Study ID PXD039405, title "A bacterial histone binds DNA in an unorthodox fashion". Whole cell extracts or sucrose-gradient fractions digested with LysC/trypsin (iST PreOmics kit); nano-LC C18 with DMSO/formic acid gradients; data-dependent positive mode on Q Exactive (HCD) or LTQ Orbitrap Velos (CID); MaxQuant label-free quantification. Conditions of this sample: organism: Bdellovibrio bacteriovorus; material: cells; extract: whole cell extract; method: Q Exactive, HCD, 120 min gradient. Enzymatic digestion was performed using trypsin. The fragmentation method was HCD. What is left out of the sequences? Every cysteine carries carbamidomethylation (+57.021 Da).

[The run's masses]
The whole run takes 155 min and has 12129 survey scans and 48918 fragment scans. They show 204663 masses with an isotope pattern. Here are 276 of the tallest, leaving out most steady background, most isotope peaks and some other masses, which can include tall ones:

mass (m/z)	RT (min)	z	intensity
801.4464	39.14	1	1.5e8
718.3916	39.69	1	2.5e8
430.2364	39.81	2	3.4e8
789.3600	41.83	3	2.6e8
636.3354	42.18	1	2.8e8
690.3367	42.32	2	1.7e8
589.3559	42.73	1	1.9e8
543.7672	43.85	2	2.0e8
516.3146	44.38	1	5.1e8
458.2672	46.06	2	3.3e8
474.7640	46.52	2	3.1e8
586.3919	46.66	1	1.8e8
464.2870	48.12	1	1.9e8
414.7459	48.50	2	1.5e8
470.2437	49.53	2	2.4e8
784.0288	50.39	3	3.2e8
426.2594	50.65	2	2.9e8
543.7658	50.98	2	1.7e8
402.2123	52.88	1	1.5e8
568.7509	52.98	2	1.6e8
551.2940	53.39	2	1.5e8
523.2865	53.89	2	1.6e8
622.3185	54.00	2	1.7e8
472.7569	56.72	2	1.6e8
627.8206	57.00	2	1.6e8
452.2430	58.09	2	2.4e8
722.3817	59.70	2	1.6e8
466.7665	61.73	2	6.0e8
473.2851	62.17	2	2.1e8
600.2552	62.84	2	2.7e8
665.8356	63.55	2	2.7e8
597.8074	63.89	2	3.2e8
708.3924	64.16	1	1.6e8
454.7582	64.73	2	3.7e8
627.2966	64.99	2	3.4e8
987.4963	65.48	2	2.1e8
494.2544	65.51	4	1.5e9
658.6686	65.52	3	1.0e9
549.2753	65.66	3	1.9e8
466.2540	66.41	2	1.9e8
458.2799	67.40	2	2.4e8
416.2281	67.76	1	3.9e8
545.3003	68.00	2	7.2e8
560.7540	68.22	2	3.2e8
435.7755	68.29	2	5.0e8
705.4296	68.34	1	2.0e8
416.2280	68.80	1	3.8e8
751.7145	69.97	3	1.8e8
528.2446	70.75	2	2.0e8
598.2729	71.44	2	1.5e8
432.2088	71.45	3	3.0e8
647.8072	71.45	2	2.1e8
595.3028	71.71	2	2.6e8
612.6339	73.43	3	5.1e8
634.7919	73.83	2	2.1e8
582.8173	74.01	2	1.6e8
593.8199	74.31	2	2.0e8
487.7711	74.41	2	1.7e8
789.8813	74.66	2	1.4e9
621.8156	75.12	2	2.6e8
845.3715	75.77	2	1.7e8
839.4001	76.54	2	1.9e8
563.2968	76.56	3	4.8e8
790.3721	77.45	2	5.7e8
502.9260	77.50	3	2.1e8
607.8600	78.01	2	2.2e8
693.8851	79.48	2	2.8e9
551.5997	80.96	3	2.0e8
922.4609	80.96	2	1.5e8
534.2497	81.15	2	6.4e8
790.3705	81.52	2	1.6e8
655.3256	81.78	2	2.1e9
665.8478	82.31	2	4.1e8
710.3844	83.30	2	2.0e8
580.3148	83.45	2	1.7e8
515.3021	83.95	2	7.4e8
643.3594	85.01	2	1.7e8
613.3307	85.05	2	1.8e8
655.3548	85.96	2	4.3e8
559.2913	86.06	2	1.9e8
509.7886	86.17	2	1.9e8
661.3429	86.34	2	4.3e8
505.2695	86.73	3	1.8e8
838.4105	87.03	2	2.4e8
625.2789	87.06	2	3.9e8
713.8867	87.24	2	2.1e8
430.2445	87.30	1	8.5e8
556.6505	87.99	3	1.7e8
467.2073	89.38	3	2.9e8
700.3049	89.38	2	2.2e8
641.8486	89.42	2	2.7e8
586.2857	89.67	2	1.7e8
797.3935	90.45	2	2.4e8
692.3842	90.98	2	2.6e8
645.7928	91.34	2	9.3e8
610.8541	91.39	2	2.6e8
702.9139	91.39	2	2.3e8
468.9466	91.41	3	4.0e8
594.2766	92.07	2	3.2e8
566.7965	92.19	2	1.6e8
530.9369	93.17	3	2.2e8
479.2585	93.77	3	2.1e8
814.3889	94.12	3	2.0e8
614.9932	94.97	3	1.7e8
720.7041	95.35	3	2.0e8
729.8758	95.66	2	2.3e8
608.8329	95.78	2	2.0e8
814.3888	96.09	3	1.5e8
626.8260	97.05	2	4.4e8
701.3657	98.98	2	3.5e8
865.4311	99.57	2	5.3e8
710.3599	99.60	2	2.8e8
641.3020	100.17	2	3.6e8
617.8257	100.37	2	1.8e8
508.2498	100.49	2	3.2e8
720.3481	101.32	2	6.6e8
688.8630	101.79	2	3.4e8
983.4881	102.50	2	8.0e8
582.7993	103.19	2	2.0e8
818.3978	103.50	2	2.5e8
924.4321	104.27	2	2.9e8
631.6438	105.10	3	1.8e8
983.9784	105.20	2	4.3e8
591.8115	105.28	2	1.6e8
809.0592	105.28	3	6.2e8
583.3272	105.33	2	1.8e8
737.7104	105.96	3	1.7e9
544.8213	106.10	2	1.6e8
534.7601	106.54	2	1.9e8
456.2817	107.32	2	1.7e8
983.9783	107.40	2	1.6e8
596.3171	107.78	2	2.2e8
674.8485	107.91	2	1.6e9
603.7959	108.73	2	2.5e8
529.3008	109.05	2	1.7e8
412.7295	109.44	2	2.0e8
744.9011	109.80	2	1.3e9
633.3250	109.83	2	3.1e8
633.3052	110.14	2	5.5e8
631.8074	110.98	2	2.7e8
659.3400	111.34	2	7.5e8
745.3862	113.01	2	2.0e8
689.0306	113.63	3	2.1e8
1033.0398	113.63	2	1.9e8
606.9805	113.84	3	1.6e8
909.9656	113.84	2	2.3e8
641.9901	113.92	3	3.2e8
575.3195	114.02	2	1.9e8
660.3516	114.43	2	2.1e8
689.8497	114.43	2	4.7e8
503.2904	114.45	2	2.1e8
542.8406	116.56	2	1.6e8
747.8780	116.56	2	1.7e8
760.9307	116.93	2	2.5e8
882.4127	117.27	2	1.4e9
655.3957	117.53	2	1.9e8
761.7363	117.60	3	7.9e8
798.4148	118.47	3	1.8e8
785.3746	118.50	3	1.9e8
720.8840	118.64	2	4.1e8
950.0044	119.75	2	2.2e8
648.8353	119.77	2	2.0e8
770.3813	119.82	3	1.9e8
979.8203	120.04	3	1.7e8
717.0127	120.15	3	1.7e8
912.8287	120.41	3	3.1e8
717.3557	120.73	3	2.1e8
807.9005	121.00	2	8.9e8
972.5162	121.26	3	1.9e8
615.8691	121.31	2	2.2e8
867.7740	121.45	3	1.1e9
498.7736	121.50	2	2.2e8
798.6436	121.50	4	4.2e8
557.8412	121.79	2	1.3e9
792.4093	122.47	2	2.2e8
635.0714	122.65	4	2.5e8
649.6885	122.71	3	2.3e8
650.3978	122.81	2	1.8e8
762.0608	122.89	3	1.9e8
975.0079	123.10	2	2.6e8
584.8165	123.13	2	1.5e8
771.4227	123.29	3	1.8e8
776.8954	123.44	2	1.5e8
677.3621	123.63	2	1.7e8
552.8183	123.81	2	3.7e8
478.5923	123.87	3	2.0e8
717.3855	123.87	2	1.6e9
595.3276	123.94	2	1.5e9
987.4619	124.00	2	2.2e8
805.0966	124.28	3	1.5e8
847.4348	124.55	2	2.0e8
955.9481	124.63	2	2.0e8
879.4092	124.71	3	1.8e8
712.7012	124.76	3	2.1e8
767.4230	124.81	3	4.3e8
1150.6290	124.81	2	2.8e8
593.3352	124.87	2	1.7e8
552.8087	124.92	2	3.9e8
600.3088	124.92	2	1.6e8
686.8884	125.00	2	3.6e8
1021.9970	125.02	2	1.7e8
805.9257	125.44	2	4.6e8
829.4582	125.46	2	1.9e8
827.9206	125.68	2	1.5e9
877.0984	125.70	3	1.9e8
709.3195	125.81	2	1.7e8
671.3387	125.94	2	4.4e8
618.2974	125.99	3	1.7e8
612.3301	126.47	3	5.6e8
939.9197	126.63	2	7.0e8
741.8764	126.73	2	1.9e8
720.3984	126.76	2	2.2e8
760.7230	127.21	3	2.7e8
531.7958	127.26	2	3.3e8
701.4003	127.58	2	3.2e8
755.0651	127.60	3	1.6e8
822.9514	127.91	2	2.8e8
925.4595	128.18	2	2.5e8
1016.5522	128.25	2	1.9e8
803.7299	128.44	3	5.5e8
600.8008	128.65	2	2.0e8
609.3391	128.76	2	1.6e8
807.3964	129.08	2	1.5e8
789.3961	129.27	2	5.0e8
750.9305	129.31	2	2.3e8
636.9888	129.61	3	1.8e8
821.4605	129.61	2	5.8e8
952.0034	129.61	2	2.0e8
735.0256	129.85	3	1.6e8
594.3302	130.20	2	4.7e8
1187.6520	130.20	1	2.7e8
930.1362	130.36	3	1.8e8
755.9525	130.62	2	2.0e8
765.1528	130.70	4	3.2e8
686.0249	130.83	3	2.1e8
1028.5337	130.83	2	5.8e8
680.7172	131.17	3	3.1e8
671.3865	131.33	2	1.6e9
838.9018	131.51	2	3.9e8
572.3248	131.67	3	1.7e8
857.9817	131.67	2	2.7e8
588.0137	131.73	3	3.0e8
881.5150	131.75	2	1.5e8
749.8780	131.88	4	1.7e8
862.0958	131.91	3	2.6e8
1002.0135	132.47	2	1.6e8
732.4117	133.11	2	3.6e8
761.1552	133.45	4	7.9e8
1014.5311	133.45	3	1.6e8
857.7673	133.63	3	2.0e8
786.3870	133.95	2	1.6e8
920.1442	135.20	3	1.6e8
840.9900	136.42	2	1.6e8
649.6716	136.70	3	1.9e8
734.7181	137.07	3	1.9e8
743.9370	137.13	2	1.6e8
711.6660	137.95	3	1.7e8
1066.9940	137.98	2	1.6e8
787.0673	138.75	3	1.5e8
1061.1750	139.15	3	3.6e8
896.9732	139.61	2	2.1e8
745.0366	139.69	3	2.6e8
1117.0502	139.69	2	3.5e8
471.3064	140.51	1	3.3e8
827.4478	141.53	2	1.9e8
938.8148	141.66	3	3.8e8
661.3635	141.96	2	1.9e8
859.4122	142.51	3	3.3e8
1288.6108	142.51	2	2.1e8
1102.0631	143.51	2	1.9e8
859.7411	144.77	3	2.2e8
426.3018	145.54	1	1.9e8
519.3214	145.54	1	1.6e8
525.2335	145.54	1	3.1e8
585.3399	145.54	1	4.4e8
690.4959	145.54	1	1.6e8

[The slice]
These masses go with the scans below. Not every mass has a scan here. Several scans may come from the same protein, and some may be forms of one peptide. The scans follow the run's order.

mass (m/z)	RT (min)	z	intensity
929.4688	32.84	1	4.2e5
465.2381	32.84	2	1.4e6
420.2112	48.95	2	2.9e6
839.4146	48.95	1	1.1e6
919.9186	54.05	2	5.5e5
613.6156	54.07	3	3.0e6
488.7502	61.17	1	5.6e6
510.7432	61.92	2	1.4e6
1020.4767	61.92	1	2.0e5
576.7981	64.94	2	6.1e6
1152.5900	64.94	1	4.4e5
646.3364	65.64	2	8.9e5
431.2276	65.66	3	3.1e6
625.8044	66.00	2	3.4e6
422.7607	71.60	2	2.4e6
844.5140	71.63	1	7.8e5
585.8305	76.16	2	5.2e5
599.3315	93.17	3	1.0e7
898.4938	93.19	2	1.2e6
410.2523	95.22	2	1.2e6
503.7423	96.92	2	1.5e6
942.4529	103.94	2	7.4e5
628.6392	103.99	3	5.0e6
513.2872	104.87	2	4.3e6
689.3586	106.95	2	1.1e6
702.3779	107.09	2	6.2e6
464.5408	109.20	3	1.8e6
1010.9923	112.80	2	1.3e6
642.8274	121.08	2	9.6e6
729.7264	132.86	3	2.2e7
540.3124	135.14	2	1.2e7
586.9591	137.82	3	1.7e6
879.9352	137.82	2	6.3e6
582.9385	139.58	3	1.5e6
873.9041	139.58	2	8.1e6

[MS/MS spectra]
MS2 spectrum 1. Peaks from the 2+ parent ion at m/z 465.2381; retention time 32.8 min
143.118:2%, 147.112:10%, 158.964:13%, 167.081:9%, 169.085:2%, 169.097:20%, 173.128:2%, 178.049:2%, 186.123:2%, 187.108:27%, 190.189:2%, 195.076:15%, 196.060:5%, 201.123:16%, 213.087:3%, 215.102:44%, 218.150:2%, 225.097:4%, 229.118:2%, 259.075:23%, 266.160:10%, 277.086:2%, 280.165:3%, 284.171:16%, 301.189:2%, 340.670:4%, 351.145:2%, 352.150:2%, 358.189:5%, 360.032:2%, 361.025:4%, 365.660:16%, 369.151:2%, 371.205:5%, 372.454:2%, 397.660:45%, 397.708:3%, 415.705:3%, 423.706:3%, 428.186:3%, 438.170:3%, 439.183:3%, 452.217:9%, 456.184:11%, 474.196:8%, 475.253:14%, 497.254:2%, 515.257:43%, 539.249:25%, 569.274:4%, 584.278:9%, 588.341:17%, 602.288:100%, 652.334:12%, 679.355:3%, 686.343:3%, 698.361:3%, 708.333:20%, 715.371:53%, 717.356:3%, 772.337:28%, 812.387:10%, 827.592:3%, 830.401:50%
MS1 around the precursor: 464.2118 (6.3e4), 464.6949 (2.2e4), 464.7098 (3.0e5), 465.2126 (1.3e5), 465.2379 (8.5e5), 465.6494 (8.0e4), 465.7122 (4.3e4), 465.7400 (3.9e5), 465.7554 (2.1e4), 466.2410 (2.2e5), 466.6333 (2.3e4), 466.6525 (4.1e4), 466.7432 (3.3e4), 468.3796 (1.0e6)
Ion assignments:
147.112 → y1
173.128 → int(LS-CO)
187.108 → a2
201.123 → int(LS)
215.102 → b2
225.097 → int(SH)
229.118 → int(DL)
266.160 → y2-H2O
284.171 → y2
358.189 → y7++
369.151 → int(GSSH)
371.205 → y3
415.705 → y8++
515.257 → y5
584.278 → y6-H2O
602.288 → y6
715.371 → y7
812.387 → y8-H2O
830.401 → y8
Candidates:
* VDLSGSSHK - very strong, 99%

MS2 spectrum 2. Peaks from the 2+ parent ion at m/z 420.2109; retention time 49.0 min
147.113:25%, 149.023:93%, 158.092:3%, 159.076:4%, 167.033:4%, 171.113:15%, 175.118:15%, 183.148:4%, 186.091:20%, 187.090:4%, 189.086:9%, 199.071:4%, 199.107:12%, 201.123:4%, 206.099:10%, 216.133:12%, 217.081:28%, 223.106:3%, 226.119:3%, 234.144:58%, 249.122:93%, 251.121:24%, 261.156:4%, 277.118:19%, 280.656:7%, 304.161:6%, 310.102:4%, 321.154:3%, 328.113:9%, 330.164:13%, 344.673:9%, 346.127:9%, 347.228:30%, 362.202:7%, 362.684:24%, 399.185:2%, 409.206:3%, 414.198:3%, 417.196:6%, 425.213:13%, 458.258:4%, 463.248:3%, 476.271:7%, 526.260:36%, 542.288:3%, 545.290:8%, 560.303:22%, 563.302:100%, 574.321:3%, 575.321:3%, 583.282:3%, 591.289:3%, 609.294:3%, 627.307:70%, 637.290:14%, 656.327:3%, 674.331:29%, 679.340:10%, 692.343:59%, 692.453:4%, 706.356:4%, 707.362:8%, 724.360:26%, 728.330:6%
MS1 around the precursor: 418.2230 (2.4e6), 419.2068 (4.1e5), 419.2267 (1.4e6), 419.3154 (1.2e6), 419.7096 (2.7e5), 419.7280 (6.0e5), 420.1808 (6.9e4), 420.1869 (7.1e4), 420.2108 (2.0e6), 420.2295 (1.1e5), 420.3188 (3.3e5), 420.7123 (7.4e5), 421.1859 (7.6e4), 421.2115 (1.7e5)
Ion assignments:
147.113 → y1
189.086 → int(ES-CO)
199.071 → int(ES-H2O)
201.123 → int(LS)
216.133 → y2-H2O
217.081 → int(ES)
234.144 → y2
249.122 → a2
277.118 → b2
330.164 → int(SEL)
347.228 → y3
417.196 → int(SELS)
458.258 → y4-H2O
476.271 → y4
545.290 → y5-H2O
563.302 → y5
674.331 → y6-H2O
692.343 → y6
Candidates:
* FESELSK - very strong, 99%

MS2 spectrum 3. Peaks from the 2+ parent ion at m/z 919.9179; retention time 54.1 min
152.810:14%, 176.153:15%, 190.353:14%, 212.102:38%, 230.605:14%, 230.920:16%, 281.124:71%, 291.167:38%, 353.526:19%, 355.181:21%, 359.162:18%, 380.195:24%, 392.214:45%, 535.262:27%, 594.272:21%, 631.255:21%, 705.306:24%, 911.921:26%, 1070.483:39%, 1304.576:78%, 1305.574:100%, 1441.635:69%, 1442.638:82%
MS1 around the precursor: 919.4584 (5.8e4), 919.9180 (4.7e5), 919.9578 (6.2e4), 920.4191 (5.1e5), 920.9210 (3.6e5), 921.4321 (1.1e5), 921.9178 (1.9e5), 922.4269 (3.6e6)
Ion assignments:
212.102 → b2
281.124 → b3-H2O
291.167 → y3
380.195 → b4-H2O
392.214 → y4
535.262 → b5
594.272 → y6
705.306 → y7-NH3
1070.483 → y10
1304.576 → y12
1305.574 → y12 iso1
1441.635 → y13
1442.638 → y13 iso1
Candidates:
* NPSVHSFGYQQSDTSGK - strong, 90%

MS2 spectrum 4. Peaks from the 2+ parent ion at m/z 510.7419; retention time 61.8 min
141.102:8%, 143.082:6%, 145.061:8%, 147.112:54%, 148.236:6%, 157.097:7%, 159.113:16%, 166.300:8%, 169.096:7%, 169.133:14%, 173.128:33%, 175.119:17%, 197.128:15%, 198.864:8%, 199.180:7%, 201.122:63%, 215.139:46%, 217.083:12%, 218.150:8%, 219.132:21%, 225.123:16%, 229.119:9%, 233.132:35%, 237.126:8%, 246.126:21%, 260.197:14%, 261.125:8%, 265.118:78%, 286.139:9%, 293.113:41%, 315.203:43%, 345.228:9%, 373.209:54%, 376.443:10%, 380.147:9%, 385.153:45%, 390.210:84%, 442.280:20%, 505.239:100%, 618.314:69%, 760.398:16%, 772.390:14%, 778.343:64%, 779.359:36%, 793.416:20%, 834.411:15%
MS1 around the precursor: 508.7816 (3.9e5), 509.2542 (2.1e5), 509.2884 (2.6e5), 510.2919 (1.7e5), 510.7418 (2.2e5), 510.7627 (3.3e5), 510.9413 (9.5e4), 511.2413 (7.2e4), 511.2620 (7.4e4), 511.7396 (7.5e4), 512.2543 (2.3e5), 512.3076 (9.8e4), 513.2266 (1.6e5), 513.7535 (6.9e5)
Ion assignments:
175.119 → y1
215.139 → a2
225.123 → b2-H2O
286.139 → int(LDG)
385.153 → b3-H2O
390.210 → y4
505.239 → y5
618.314 → y6
778.343 → y7
Candidates:
* ELCLDGSAR - very strong, 99%

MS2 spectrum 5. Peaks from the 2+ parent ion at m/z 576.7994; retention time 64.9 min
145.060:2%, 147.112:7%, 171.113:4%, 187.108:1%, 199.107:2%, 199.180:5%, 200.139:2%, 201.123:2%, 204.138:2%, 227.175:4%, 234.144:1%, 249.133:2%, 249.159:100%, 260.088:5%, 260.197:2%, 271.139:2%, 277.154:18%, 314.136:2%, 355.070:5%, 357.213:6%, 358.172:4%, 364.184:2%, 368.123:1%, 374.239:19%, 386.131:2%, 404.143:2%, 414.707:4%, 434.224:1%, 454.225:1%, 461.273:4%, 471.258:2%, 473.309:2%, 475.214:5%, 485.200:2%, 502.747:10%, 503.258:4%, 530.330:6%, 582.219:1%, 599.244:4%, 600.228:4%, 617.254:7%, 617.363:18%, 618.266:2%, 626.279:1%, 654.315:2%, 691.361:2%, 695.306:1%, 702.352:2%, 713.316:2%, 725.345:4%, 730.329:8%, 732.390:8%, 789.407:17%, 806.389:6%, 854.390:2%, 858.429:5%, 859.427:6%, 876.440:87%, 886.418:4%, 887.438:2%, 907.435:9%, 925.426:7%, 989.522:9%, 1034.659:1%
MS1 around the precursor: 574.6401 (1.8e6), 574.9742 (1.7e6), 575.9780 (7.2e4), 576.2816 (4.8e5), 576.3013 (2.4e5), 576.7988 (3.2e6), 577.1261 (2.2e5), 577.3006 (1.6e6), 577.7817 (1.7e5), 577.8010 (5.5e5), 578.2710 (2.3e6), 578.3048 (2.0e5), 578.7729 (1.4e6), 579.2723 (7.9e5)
Ion assignments:
145.060 → int(SG)
147.112 → y1
201.123 → int(LS)
249.159 → a2
260.088 → int(SGD)
260.197 → y2
271.139 → int(GVN)
277.154 → b2
357.213 → y3-NH3
358.172 → int(SGVN)
364.184 → b3
374.239 → y3
473.309 → y4
530.330 → y5
617.363 → y6
732.390 → y7
789.407 → y8
858.429 → y9-H2O
876.440 → y9
989.522 → y10
Candidates:
* YLSGDSGVNIK - very strong, 99%

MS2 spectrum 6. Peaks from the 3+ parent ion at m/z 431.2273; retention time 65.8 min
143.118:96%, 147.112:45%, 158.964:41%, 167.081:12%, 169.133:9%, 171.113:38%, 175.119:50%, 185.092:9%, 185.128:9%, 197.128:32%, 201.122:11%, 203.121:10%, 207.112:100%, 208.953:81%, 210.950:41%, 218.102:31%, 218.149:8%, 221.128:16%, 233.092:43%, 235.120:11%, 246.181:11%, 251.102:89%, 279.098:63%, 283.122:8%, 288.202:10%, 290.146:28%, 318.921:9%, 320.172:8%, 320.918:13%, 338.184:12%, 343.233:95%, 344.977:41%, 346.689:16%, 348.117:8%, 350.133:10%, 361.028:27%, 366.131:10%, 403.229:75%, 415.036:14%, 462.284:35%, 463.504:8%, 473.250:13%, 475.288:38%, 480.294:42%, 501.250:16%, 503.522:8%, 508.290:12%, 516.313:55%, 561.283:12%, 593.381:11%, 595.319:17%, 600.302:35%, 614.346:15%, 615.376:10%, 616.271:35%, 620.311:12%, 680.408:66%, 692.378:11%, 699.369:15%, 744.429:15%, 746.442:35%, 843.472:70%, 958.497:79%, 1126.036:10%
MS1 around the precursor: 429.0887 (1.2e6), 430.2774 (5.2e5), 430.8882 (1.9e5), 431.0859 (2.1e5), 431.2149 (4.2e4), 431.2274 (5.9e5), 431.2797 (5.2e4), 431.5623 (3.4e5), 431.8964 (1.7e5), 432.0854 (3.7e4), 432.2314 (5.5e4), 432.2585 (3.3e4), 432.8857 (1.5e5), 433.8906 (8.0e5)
Ion assignments:
143.118 → a2
147.112 → y1
171.113 → b2
246.181 → y2
320.172 → y8+++
338.184 → int(SIH)
343.233 → y3
348.117 → int(DYS-H2O)
350.133 → int(AYD)
366.131 → int(DYS)
462.284 → y4-H2O
480.294 → y4
561.283 → y9++
593.381 → y5
680.408 → y6
843.472 → y7
958.497 → y8
Candidates:
* VAYDYSIHPVK - very strong, 99%

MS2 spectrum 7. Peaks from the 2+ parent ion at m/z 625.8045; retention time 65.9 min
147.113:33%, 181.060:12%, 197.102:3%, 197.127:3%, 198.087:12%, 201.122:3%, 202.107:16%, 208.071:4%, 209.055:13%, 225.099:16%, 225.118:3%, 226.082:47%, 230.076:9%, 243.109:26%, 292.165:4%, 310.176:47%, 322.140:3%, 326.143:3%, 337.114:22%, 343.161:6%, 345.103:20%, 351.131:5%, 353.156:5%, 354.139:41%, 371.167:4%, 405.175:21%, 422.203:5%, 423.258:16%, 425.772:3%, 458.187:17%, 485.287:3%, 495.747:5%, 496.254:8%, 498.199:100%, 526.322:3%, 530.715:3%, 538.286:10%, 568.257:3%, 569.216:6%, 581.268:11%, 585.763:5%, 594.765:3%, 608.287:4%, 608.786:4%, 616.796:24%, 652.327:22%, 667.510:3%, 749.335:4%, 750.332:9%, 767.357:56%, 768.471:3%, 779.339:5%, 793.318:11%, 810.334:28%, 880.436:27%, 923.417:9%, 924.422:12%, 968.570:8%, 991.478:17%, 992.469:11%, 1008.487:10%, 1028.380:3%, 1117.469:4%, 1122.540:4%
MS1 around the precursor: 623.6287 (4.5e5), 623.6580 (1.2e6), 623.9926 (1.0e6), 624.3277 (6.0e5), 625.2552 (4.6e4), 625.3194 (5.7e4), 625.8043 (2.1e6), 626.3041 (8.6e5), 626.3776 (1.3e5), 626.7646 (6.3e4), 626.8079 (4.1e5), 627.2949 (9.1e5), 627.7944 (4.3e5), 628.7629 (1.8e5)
Ion assignments:
147.113 → y1
225.099 → b2-H2O
226.082 → b2-NH3
230.076 → int(DN)
243.109 → b2
292.165 → y2-H2O
310.176 → y2
343.161 → int(LDN)
345.103 → int(DND)
353.156 → b3-H2O
354.139 → b3-NH3
371.167 → b3
423.258 → y3
458.187 → int(LDND)
495.747 → y8-H2O++
538.286 → y4
581.268 → b5-H2O
616.796 → precursor-H2O++
652.327 → y5
750.332 → y6-NH3
767.357 → y6
810.334 → b7-H2O
880.436 → y7
923.417 → b8-H2O
991.478 → y8-NH3
1008.487 → y8
1122.540 → y9
Candidates:
* QNQLDNDLYK - very strong, 99%

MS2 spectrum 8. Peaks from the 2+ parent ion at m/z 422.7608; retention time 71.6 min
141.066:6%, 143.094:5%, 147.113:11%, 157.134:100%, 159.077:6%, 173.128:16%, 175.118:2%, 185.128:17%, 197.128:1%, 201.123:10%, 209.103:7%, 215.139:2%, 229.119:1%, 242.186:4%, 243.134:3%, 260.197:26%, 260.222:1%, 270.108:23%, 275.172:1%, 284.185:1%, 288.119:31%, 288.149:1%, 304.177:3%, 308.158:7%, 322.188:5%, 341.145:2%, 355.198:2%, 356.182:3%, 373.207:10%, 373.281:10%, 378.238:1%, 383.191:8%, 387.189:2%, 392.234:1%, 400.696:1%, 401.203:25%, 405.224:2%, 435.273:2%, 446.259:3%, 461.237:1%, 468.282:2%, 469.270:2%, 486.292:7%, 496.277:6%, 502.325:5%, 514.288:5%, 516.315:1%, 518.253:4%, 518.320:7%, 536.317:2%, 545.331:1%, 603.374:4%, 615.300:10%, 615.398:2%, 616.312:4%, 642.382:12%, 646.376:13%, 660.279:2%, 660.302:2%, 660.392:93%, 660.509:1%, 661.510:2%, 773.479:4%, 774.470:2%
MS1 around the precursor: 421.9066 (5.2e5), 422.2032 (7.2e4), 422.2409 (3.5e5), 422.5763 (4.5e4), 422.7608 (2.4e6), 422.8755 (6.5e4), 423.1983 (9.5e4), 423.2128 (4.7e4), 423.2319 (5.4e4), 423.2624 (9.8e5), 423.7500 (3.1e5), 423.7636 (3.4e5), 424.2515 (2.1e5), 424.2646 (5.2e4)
Ion assignments:
141.066 → int(GT-H2O)
147.113 → y1
157.134 → a2
159.077 → int(GT)
185.128 → b2
215.139 → int(EI-CO)
242.186 → y2-H2O
243.134 → int(EI)
260.197 → y2
270.108 → int(GTE-H2O)
288.119 → int(GTE)
322.188 → y6-NH3++
373.281 → y3
378.238 → y7-H2O++
401.203 → int(IGTE)
502.325 → y4
603.374 → y5
642.382 → y6-H2O
660.392 → y6
773.479 → y7
Candidates:
* AIGTEILK - very strong, 99%
Probable second peptide in the scan: HALLTLPGGEGAK, 3+, precursor 421.91. Ions: b2 209.103, y3 275.172, b4 435.273, y5 461.237, b5 536.317

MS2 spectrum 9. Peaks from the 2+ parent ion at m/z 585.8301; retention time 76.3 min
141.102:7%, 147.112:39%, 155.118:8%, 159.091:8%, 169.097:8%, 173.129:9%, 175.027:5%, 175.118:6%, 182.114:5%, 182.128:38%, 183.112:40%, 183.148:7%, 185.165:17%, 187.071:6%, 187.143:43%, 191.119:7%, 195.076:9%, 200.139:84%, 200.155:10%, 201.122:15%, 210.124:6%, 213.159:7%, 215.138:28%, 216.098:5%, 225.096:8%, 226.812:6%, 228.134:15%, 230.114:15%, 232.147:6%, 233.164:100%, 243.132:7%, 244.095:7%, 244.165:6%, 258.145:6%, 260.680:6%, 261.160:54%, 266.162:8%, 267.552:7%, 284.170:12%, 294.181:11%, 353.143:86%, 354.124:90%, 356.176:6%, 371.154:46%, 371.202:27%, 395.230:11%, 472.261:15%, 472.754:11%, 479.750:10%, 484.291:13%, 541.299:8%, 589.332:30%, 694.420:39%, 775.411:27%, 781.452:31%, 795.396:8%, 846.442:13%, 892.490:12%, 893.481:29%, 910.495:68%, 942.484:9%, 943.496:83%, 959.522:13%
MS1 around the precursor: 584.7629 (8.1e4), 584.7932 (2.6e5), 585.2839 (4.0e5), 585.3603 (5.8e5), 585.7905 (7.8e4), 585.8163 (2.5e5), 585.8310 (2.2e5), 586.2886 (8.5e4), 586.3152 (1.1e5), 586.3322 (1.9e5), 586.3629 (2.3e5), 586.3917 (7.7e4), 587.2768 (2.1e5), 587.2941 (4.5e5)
Ion assignments:
147.112 → y1
233.164 → a2
261.160 → b2
266.162 → y2-H2O
284.170 → y2
371.202 → y3
484.291 → y4
694.420 → y6
781.452 → y7
892.490 → y8-H2O
910.495 → y8
Candidates:
* FLESPILSHK - very strong, 99%

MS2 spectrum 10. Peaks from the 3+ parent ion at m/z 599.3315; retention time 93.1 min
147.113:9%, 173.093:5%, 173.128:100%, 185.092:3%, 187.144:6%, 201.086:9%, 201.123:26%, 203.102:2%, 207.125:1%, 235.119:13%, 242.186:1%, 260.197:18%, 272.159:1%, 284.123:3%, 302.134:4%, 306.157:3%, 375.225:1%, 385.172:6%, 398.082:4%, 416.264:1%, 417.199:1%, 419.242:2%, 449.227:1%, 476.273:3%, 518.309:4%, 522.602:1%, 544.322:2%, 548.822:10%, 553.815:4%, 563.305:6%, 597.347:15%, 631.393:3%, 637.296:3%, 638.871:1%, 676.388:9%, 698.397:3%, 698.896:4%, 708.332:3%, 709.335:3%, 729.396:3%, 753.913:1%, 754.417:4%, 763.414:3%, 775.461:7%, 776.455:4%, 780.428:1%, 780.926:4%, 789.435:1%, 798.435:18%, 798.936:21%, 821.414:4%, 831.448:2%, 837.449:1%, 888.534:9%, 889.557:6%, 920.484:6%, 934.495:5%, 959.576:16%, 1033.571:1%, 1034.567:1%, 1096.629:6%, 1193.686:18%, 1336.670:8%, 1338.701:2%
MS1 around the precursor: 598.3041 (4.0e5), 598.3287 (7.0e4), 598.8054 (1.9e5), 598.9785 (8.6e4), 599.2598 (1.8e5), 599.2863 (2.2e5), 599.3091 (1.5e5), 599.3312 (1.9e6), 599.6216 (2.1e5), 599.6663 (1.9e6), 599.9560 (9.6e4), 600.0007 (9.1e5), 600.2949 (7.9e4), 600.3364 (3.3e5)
Ion assignments:
147.113 → y1
173.093 → int(AE-CO)
173.128 → a2
185.092 → int(TT-H2O)
201.086 → int(AE)
201.123 → b2
203.102 → int(TT)
207.125 → int(PH-CO)
235.119 → int(PH)
242.186 → y2-H2O
260.197 → y2
272.159 → b3
284.123 → int(AET-H2O)
302.134 → int(AET)
306.157 → int(PHA)
375.225 → y3
417.199 → int(LSTD)
419.242 → int(PHAL)
476.273 → y4
518.309 → int(PHALV)
548.822 → y10++
563.305 → y5
597.347 → y11++
631.393 → int(PHALVL)
638.871 → y12-H2O++
676.388 → y6
698.397 → y13++
698.896 → y13++ iso1
753.913 → y14-H2O++
775.461 → y7
789.435 → y15-H2O++
798.435 → y15++
798.936 → y15++ iso1
888.534 → y8
959.576 → y9
1096.629 → y10
1193.686 → y11
Candidates:
* SIAETTPHALVLSTDLK - very strong, 99%

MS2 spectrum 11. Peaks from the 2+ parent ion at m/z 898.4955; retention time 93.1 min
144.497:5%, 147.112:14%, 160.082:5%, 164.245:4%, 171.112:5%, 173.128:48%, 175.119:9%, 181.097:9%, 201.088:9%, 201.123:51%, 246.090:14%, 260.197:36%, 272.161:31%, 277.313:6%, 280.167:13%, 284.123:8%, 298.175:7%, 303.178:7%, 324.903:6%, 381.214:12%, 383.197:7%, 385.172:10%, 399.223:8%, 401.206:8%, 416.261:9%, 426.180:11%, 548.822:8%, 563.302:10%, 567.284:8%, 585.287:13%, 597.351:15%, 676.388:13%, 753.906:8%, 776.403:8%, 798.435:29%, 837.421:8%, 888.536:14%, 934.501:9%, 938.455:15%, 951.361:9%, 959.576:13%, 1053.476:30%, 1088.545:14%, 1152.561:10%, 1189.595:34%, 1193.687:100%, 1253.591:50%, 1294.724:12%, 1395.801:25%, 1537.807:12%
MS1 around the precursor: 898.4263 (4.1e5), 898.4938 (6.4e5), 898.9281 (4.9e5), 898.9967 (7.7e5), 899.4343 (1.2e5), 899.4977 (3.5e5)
The same neutral mass as scan 10, at another charge and at about the same time. The peaks in common include scan 10's y5, y6, y8, y9, y10++, y11, y11++ and y15++.
Ion assignments:
147.112 → y1
173.128 → a2
201.088 → int(AE)
201.123 → b2
260.197 → y2
272.161 → b3
383.197 → b4-H2O
401.206 → b4
548.822 → y10++
563.302 → y5
585.287 → b6-H2O
597.351 → y11++
676.388 → y6
753.906 → y14-H2O++
798.435 → y15++
837.421 → b8
888.536 → y8
959.576 → y9
1193.687 → y11
1294.724 → y12
1395.801 → y13
Candidates:
* SIAETTPHALVLSTDLK - very strong, 99%

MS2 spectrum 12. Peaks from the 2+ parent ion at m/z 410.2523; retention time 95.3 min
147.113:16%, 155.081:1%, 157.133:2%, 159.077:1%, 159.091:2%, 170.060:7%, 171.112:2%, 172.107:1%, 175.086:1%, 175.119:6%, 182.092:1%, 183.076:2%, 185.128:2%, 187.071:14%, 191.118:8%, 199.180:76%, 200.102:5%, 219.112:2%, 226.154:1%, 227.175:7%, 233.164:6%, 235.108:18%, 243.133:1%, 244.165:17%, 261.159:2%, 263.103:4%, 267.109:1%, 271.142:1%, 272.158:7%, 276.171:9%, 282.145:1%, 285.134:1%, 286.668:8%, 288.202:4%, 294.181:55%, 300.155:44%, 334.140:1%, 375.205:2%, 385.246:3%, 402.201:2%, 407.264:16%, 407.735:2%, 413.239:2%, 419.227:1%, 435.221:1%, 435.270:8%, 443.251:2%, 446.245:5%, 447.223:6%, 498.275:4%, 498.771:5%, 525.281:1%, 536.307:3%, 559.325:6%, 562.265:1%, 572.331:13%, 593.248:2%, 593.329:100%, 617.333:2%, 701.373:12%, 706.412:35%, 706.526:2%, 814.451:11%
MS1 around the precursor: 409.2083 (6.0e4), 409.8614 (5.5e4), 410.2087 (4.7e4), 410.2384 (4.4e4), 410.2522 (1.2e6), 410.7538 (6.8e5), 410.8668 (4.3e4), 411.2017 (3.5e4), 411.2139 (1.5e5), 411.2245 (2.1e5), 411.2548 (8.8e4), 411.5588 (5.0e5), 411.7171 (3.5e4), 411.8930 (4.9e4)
Ion assignments:
147.113 → y1
159.077 → int(GE-CO)
171.112 → int(IG)
187.071 → int(GE)
199.180 → a2
227.175 → b2
233.164 → int(IF-CO)
243.133 → int(EI)
261.159 → int(IF)
276.171 → y2-H2O
282.145 → int(IGE-H2O)
294.181 → y2
300.155 → int(IGE)
385.246 → a4
407.264 → y3
413.239 → b4
447.223 → int(GEIF)
536.307 → y4
593.329 → y5
706.412 → y6
Candidates:
* LIGEIFK - very strong, 99%
Probable second peptide in the scan: FAQALEHFLR, 3+, precursor 411.22. Ions: y1 175.119, b2 219.112, y2 288.202, y3 435.270, y4 572.331, y5 701.373, y6 814.451

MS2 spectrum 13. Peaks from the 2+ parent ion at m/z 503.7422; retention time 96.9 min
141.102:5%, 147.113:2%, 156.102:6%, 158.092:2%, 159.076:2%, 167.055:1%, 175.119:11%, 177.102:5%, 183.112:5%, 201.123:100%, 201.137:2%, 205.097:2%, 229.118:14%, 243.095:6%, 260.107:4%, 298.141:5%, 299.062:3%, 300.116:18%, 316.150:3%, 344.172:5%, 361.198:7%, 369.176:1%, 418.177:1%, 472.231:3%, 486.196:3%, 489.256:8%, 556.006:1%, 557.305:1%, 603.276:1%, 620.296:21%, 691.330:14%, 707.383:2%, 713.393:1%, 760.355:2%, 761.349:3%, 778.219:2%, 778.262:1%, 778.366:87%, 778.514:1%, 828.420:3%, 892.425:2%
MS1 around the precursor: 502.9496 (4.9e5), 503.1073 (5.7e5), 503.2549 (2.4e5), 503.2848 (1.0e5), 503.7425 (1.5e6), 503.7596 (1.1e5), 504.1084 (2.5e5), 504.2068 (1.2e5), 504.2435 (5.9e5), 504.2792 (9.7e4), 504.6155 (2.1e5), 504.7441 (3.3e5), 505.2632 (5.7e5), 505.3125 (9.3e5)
Ion assignments:
158.092 → y1-NH3
159.076 → int(SA)
175.119 → y1
201.123 → a2
229.118 → b2
260.107 → int(MQ)
298.141 → b3-H2O
316.150 → b3
344.172 → y2-NH3
361.198 → y2
369.176 → b4-H2O
418.177 → int(SAMQ)
472.231 → y3-NH3
489.256 → y3
620.296 → y4
691.330 → y5
760.355 → y6-H2O
778.366 → y6
Candidates:
* DISAMQWR - very strong, 99%

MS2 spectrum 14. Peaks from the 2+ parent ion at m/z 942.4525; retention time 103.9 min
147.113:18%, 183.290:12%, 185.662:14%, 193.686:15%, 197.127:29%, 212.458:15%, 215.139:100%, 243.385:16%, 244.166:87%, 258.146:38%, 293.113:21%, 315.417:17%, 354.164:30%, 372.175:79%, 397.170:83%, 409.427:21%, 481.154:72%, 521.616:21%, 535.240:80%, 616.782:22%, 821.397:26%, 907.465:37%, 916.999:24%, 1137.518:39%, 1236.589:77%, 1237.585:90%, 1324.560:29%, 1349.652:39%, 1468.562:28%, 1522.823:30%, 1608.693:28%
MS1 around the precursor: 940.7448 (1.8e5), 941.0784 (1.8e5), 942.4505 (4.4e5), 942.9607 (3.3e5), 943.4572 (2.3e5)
Ion assignments:
147.113 → y1
215.139 → a2
258.146 → y2-H2O
293.113 → int(EY)
354.164 → b3-H2O
372.175 → b3
535.240 → b4
821.397 → y13++
907.465 → y7
1137.518 → y9
1236.589 → y10
1237.585 → y10 iso1
Candidates:
* EIEYLVDDNRVFDEK - very strong, 99%

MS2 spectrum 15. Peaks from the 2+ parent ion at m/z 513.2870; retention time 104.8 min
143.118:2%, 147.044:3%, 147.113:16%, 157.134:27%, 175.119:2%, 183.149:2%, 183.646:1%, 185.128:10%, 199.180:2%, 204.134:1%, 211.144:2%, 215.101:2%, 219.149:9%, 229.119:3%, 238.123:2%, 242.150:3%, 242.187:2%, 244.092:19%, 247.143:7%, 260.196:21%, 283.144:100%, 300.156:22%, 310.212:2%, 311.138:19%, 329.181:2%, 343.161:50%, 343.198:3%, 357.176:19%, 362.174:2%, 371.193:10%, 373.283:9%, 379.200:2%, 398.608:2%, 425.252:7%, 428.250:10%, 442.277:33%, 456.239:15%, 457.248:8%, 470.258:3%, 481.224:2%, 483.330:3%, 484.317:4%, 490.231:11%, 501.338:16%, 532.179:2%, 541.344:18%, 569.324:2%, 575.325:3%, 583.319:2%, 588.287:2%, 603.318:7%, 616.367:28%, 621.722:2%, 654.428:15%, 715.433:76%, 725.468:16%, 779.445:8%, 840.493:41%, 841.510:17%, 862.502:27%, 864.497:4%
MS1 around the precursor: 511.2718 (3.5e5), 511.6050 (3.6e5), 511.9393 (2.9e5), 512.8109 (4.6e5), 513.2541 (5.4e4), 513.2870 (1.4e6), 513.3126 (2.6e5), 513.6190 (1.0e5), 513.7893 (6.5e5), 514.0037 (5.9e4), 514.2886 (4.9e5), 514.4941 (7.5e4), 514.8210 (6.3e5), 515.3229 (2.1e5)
Ion assignments:
147.113 → y1
215.101 → int(VD)
219.149 → int(FV-CO)
242.150 → int(QI)
242.187 → y2-H2O
244.092 → int(DQ)
247.143 → int(FV)
260.196 → y2
283.144 → a2
311.138 → b2
343.161 → int(VDQ)
357.176 → int(DQI)
362.174 → int(FVD)
373.283 → y3
470.258 → int(DQII)
483.330 → y4-H2O
484.317 → y4-NH3
490.231 → int(FVDQ)
501.338 → y4
616.367 → y5
715.433 → y6
862.502 → y7
Candidates:
* YFVDQIIK - very strong, 99%

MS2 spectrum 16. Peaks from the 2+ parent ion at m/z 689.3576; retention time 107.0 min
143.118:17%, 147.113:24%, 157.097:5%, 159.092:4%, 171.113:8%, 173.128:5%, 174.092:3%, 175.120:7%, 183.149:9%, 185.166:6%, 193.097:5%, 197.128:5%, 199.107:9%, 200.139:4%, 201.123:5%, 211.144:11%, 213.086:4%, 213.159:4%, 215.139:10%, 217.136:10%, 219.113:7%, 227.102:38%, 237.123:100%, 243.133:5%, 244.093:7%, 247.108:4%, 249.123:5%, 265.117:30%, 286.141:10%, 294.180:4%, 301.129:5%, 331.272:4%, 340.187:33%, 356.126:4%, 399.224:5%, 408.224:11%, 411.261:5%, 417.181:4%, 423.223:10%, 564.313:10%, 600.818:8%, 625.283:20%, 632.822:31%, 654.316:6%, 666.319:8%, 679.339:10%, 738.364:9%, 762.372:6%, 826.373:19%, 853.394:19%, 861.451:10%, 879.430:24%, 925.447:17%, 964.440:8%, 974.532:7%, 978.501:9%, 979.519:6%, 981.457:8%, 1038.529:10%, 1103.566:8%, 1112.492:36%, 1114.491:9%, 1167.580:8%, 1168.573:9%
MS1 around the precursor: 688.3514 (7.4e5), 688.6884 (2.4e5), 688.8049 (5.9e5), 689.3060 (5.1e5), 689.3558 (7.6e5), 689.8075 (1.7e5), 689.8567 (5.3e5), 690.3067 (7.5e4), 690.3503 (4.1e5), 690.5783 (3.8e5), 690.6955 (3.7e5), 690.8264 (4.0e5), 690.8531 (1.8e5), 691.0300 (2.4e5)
Ion assignments:
147.113 → y1
183.149 → a2
211.144 → b2
294.180 → y2
340.187 → b3
408.224 → y3
564.313 → y5
600.818 → y11-CH4SO++
632.822 → y11++
679.339 → y6
826.373 → y7
861.451 → y8-CH4SO
925.447 → y8
974.532 → y9-CH4SO
1038.529 → y9
1103.566 → y10-CH4SO
1167.580 → y10
1168.573 → y10 iso1
Candidates:
* IPELVM[Oxidation]DGVNFK - very strong, 99%
Probable second peptide in the scan: TYMQDLSDFEK, 2+, precursor 688.81. Ions: b2 265.117, y3 423.223, y5 625.283, y6 738.364, y7 853.394, y8 981.457, y9 1112.492

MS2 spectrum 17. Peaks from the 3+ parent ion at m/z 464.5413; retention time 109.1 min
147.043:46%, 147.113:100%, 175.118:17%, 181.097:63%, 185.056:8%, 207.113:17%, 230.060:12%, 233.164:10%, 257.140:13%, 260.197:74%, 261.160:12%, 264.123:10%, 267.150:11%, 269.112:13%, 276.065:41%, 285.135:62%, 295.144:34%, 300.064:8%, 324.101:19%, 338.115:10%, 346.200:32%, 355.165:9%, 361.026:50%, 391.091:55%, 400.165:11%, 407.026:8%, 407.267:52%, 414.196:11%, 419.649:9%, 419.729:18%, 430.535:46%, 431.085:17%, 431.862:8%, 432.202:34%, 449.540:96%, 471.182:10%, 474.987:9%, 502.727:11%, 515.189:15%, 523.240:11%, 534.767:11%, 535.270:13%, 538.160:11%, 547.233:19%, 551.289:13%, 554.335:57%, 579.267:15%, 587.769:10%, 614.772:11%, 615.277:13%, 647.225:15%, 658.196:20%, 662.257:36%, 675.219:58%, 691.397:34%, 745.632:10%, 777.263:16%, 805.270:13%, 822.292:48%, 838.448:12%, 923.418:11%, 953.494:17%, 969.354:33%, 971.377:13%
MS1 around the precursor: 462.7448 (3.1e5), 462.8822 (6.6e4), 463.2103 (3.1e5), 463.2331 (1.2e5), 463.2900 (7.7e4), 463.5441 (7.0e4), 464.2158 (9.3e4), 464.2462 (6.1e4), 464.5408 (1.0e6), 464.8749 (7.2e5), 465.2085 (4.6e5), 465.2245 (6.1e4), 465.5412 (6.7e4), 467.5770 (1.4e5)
Ion assignments:
147.113 → y1
260.197 → y2
324.101 → b2
346.200 → y5++
391.091 → int(CDD)
400.165 → int(DFH)
407.267 → y3
419.649 → b6++
419.729 → y6++
432.202 → int(FHF)
515.189 → int(DDFH)
534.767 → y8++
535.270 → y8++ iso1
538.160 → int(CDDF)
547.233 → int(DFHF)
554.335 → y4
614.772 → y9++
615.277 → y9++ iso1
691.397 → y5
838.448 → y6
953.494 → y7
Candidates:
* YCDDFHFFIK - very strong, 99%

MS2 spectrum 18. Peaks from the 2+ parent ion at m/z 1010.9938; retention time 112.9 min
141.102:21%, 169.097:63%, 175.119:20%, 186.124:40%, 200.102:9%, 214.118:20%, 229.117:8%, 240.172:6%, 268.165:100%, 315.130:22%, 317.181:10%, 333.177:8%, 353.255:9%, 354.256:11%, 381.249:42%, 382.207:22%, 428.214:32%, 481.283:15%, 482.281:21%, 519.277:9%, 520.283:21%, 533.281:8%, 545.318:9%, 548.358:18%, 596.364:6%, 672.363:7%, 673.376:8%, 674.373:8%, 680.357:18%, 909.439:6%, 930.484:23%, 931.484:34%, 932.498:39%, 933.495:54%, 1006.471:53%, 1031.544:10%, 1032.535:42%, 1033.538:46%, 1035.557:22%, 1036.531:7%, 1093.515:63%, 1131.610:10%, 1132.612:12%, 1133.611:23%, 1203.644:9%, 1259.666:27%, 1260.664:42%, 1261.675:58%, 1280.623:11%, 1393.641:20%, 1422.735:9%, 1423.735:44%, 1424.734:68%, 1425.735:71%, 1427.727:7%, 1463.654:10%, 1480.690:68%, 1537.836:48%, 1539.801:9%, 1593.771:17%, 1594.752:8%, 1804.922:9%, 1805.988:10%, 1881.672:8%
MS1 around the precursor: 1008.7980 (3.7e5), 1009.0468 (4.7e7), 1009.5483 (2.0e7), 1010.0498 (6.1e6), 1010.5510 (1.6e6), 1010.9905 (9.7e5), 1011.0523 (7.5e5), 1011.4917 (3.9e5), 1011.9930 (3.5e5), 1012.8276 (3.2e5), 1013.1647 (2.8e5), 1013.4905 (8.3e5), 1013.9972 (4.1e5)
Ion assignments:
175.119 → y1
229.117 → b2
315.130 → int(DAQ)
428.214 → b4
533.281 → y4
680.357 → y5
909.439 → y7
1006.471 → y8
1093.515 → y9
1393.641 → y12
1463.654 → y13-NH3
1480.690 → y13
1593.771 → y14
Candidates:
* IDAQISNSVSPNDFQMVR - very strong, 99%

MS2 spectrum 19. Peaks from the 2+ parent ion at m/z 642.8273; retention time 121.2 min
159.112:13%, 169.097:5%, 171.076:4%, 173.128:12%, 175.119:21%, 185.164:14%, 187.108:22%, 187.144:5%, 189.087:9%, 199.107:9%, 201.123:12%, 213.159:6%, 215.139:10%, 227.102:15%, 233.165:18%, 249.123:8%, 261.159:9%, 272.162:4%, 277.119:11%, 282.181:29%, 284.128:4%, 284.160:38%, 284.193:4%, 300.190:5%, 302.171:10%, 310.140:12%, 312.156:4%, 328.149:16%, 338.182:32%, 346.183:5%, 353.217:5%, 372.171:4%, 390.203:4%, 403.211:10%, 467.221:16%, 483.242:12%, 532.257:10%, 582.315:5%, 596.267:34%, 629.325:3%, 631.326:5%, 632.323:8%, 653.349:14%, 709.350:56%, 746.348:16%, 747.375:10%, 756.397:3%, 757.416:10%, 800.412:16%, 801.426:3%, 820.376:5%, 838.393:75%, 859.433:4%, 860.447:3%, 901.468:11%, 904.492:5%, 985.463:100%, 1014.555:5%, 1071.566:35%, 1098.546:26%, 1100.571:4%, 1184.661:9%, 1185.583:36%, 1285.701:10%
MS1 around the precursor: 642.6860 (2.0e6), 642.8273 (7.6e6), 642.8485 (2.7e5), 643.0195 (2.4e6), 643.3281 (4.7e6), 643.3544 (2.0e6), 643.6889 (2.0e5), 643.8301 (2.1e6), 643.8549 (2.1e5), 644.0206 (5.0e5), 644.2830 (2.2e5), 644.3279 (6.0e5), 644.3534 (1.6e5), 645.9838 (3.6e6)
Ion assignments:
159.112 → a2
169.097 → b2-H2O
173.128 → int(SL-CO)
175.119 → y1
187.108 → b2
201.123 → int(SL)
233.165 → int(LF-CO)
249.123 → int(FE-CO)
261.159 → int(LF)
277.119 → int(FE)
282.181 → b3-H2O
300.190 → b3
338.182 → y2
390.203 → int(LFE)
467.221 → y3
596.267 → y4
709.350 → y5
800.412 → b7-H2O
820.376 → y6-H2O
838.393 → y6
985.463 → y7
1098.546 → y8
1185.583 → y9
Candidates:
* VSLFEIEEYR - very strong, 99%
Probable second peptide in the scan: LVALKPDVMTLDVEMPR, 3+, precursor 643.02. Ions: b2 213.159, y3 403.211, y4 532.257, y5 631.326, y6 746.348, y7 859.433

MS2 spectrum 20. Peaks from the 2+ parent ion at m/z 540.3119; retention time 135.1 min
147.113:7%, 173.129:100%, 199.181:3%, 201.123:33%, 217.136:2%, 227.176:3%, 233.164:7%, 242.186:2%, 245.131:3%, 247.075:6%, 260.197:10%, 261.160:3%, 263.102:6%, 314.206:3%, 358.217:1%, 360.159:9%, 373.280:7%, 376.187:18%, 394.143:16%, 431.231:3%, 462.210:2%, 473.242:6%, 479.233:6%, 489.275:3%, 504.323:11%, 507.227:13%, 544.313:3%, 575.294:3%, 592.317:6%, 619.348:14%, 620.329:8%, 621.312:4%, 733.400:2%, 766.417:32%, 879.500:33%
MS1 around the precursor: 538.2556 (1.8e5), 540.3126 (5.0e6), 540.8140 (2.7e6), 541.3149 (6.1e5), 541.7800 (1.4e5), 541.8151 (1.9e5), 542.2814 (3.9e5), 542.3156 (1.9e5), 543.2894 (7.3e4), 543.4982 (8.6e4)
Ion assignments:
147.113 → y1
173.129 → a2
199.181 → int(LL-CO)
201.123 → b2
217.136 → int(ML-CO)
227.176 → int(LL)
233.164 → int(LF-CO)
242.186 → y2-H2O
245.131 → int(ML)
247.075 → int(DM)
260.197 → y2
261.160 → int(LF)
263.102 → int(FD)
314.206 → b3
358.217 → int(MLL)
360.159 → int(DML)
373.280 → y3
376.187 → int(LFD)
394.143 → int(FDM)
473.242 → int(DMLL)
504.323 → y4
507.227 → int(LFDM)
619.348 → y5
766.417 → y6
879.500 → y7
Candidates:
* SLLFDMLLK - very strong, 99%

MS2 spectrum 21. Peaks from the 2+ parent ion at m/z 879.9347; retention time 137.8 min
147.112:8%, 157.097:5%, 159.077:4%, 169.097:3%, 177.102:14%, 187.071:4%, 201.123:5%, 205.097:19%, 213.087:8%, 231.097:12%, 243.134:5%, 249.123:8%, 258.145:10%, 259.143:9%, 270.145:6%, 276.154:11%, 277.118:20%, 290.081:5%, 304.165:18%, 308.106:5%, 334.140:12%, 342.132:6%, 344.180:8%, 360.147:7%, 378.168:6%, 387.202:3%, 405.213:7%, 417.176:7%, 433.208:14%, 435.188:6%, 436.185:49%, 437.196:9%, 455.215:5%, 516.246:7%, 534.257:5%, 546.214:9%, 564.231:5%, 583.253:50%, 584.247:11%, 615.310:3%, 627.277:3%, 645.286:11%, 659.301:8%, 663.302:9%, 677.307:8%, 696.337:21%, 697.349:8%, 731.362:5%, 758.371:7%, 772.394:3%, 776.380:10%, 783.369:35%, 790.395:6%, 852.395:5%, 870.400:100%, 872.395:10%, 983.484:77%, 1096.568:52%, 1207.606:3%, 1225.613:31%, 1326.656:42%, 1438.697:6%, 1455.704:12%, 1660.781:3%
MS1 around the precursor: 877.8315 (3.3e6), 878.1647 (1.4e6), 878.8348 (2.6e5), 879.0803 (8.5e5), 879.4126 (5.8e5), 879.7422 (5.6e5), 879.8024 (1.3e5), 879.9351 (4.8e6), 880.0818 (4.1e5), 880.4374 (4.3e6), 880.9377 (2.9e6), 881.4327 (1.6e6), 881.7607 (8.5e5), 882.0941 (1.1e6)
Ion assignments:
147.112 → y1
157.097 → b2
177.102 → int(GF-CO)
201.123 → int(LS)
205.097 → int(GF)
213.087 → int(ET-H2O)
231.097 → int(ET)
243.134 → int(EL)
249.123 → int(FE-CO)
258.145 → y2-H2O
276.154 → y2
277.118 → int(FE)
290.081 → int(CE)
304.165 → b3
308.106 → int(FC)
334.140 → int(GFE)
344.180 → int(TEL)
378.168 → int(FET)
405.213 → a4
433.208 → b4
435.188 → int(GFET)
436.185 → y3
516.246 → b5-H2O
534.257 → b5
583.253 → y4
645.286 → b6-H2O
663.302 → b6
696.337 → y5
758.371 → b7-H2O
776.380 → b7
783.369 → y6
852.395 → y7-H2O
870.400 → y7
983.484 → y8
1096.568 → y9
1207.606 → y10-H2O
1225.613 → y10
1326.656 → y11
1455.704 → y12
Candidates:
* VGFETELLSSLFCEK - very strong, 99%

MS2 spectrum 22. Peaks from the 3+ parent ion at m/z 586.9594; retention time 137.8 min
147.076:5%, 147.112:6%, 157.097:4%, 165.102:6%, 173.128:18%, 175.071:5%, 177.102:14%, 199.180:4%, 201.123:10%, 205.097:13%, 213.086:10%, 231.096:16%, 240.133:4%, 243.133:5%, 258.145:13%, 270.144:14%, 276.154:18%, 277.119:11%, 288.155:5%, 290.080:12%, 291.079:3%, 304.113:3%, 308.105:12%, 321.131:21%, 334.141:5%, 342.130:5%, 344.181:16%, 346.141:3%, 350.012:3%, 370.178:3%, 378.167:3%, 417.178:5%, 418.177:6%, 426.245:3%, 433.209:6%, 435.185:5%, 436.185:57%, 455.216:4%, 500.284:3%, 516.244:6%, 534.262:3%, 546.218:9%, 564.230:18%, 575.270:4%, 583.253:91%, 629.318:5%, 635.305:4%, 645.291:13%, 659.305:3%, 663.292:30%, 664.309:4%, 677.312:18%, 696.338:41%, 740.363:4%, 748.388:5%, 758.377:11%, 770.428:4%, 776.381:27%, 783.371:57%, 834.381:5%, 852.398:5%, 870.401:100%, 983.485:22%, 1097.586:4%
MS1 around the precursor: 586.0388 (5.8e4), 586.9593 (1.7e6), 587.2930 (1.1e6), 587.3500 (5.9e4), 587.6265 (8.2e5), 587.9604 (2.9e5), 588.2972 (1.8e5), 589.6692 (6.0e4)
The same neutral mass as scan 21, at another charge and at about the same time. Recurring here: scan 21's y1, y2, y3, y4, y5, y6, y7 and y8.
Ion assignments:
147.076 → int(SS-CO)
147.112 → y1
157.097 → b2
173.128 → int(LS-CO)
175.071 → int(SS)
177.102 → int(GF-CO)
201.123 → int(LS)
205.097 → int(GF)
213.086 → int(ET-H2O)
231.096 → int(ET)
243.133 → int(EL)
258.145 → y2-H2O
270.144 → int(LSS-H2O)
276.154 → y2
277.119 → int(FE)
288.155 → int(LSS)
290.080 → int(CE)
308.105 → int(FC)
334.141 → int(GFE)
344.181 → int(TEL)
378.167 → int(FET)
418.177 → y3-H2O
433.209 → b4
435.185 → int(GFET)
436.185 → y3
516.244 → b5-H2O
583.253 → y4
635.305 → a6
645.291 → b6-H2O
663.292 → b6
696.338 → y5
748.388 → a7
758.377 → b7-H2O
776.381 → b7
783.371 → y6
852.398 → y7-H2O
870.401 → y7
983.485 → y8
Candidates:
* VGFETELLSSLFCEK - very strong, 99%

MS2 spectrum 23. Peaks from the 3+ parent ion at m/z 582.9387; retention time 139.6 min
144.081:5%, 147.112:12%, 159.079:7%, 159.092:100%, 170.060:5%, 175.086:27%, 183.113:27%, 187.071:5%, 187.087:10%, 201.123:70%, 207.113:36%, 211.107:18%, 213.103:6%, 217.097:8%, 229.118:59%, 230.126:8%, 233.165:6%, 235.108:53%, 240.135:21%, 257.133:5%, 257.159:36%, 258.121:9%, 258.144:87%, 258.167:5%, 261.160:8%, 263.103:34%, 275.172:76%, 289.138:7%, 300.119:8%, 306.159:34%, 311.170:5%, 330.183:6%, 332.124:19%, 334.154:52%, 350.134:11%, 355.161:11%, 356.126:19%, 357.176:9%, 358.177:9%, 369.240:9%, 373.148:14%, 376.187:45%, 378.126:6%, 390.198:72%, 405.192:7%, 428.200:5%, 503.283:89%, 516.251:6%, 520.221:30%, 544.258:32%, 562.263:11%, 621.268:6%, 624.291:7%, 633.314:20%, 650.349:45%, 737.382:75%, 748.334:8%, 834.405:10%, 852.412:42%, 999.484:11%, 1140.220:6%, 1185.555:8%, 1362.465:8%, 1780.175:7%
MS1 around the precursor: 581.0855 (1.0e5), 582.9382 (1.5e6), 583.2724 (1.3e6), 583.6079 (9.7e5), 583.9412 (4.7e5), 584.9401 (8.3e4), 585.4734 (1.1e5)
Ion assignments:
147.112 → y1
159.092 → immonium W
187.071 → int(AD)
187.087 → y3-NH3++
201.123 → a2
207.113 → int(SF-CO)
211.107 → b2-H2O
217.097 → int(SF-H2O)
229.118 → b2
233.165 → int(FL-CO)
235.108 → int(SF)
257.159 → y2-H2O
258.144 → y2-NH3
261.160 → int(FL)
263.103 → int(DF)
275.172 → y2
306.159 → int(FW-CO)
332.124 → int(FDS-H2O)
334.154 → int(FW)
350.134 → int(FDS)
357.176 → int(LDQ)
358.177 → b3-H2O
373.148 → int(WAD)
376.187 → b3
390.198 → y3
405.192 → int(FWA)
503.283 → y4
520.221 → int(FWAD)
544.258 → b4-H2O
562.263 → b4
650.349 → y5
737.382 → y6
748.334 → b6
834.405 → y7-H2O
852.412 → y7
999.484 → y8
1185.555 → y10
Candidates:
* EVFWADFDSFLDQK - very strong, 99%

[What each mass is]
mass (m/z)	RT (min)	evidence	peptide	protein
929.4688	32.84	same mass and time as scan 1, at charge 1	VDLSGSSHK	Uncharacterized protein (Q6MJT8)
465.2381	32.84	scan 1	VDLSGSSHK	Uncharacterized protein (Q6MJT8)
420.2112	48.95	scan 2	FESELSK	Uncharacterized protein (Q6MJT8)
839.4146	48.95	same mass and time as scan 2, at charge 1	FESELSK	Uncharacterized protein (Q6MJT8)
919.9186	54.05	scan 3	NPSVHSFGYQQSDTSGK	Uncharacterized protein (Q6MJT8)
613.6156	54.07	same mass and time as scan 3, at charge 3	NPSVHSFGYQQSDTSGK	Uncharacterized protein (Q6MJT8)
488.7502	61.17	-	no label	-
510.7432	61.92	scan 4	ELCLDGSAR	Uncharacterized protein (Q6MJT8)
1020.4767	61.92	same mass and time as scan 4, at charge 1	ELCLDGSAR	Uncharacterized protein (Q6MJT8)
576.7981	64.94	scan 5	YLSGDSGVNIK	Uncharacterized protein (Q6MJT8)
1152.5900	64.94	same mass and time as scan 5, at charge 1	YLSGDSGVNIK	Uncharacterized protein (Q6MJT8)
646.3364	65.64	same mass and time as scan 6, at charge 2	VAYDYSIHPVK	Uncharacterized protein (Q6MJT8)
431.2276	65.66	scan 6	VAYDYSIHPVK	Uncharacterized protein (Q6MJT8)
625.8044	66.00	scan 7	QNQLDNDLYK	Uncharacterized protein (Q6MJT8)
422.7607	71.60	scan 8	AIGTEILK	Uncharacterized protein (Q6MJT8)
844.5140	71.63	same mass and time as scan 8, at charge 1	AIGTEILK	Uncharacterized protein (Q6MJT8)
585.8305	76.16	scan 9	FLESPILSHK	Uncharacterized protein (Q6MJT8)
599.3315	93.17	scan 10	SIAETTPHALVLSTDLK	Uncharacterized protein (Q6MJT8)
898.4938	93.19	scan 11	SIAETTPHALVLSTDLK	Uncharacterized protein (Q6MJT8)
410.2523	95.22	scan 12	LIGEIFK	Uncharacterized protein (Q6MJT8)
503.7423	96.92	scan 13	DISAMQWR	Uncharacterized protein (Q6MJT8)
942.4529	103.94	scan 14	EIEYLVDDNRVFDEK	Uncharacterized protein (Q6MJT8)
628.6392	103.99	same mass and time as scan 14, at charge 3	EIEYLVDDNRVFDEK	Uncharacterized protein (Q6MJT8)
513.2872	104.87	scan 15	YFVDQIIK	Uncharacterized protein (Q6MJT8)
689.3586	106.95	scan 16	IPELVM[Oxidation]DGVNFK	Uncharacterized protein (Q6MJT8)
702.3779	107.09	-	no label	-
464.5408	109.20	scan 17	YCDDFHFFIK	Uncharacterized protein (Q6MJT8)
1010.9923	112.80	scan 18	IDAQISNSVSPNDFQMVR	Uncharacterized protein (Q6MJT8)
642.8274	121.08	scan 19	VSLFEIEEYR	Uncharacterized protein (Q6MJT8)
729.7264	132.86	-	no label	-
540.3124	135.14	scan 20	SLLFDMLLK	Uncharacterized protein (Q6MJT8)
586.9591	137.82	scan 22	VGFETELLSSLFCEK	Uncharacterized protein (Q6MJT8)
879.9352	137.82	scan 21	VGFETELLSSLFCEK	Uncharacterized protein (Q6MJT8)
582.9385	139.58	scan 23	EVFWADFDSFLDQK	Uncharacterized protein (Q6MJT8)
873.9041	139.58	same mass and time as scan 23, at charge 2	EVFWADFDSFLDQK	Uncharacterized protein (Q6MJT8)

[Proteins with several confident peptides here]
- Scans 1, 2, 3, 4, 5, 6, 7, 8, 9, 10, 11, 12, 13, 14, 15, 16, 17, 18, 19, 20, 21, 22 and 23: 21 peptides of Uncharacterized protein (Bd2680, Q6MJT8). These scans cover residues 444-458, 473-489, 508-524, 538-544, 593-620, 652-671, 676-682, 706-716, 721-740, 753-762, 811-819, 822-862, 909-916 and 932-956 of its 1572 residues.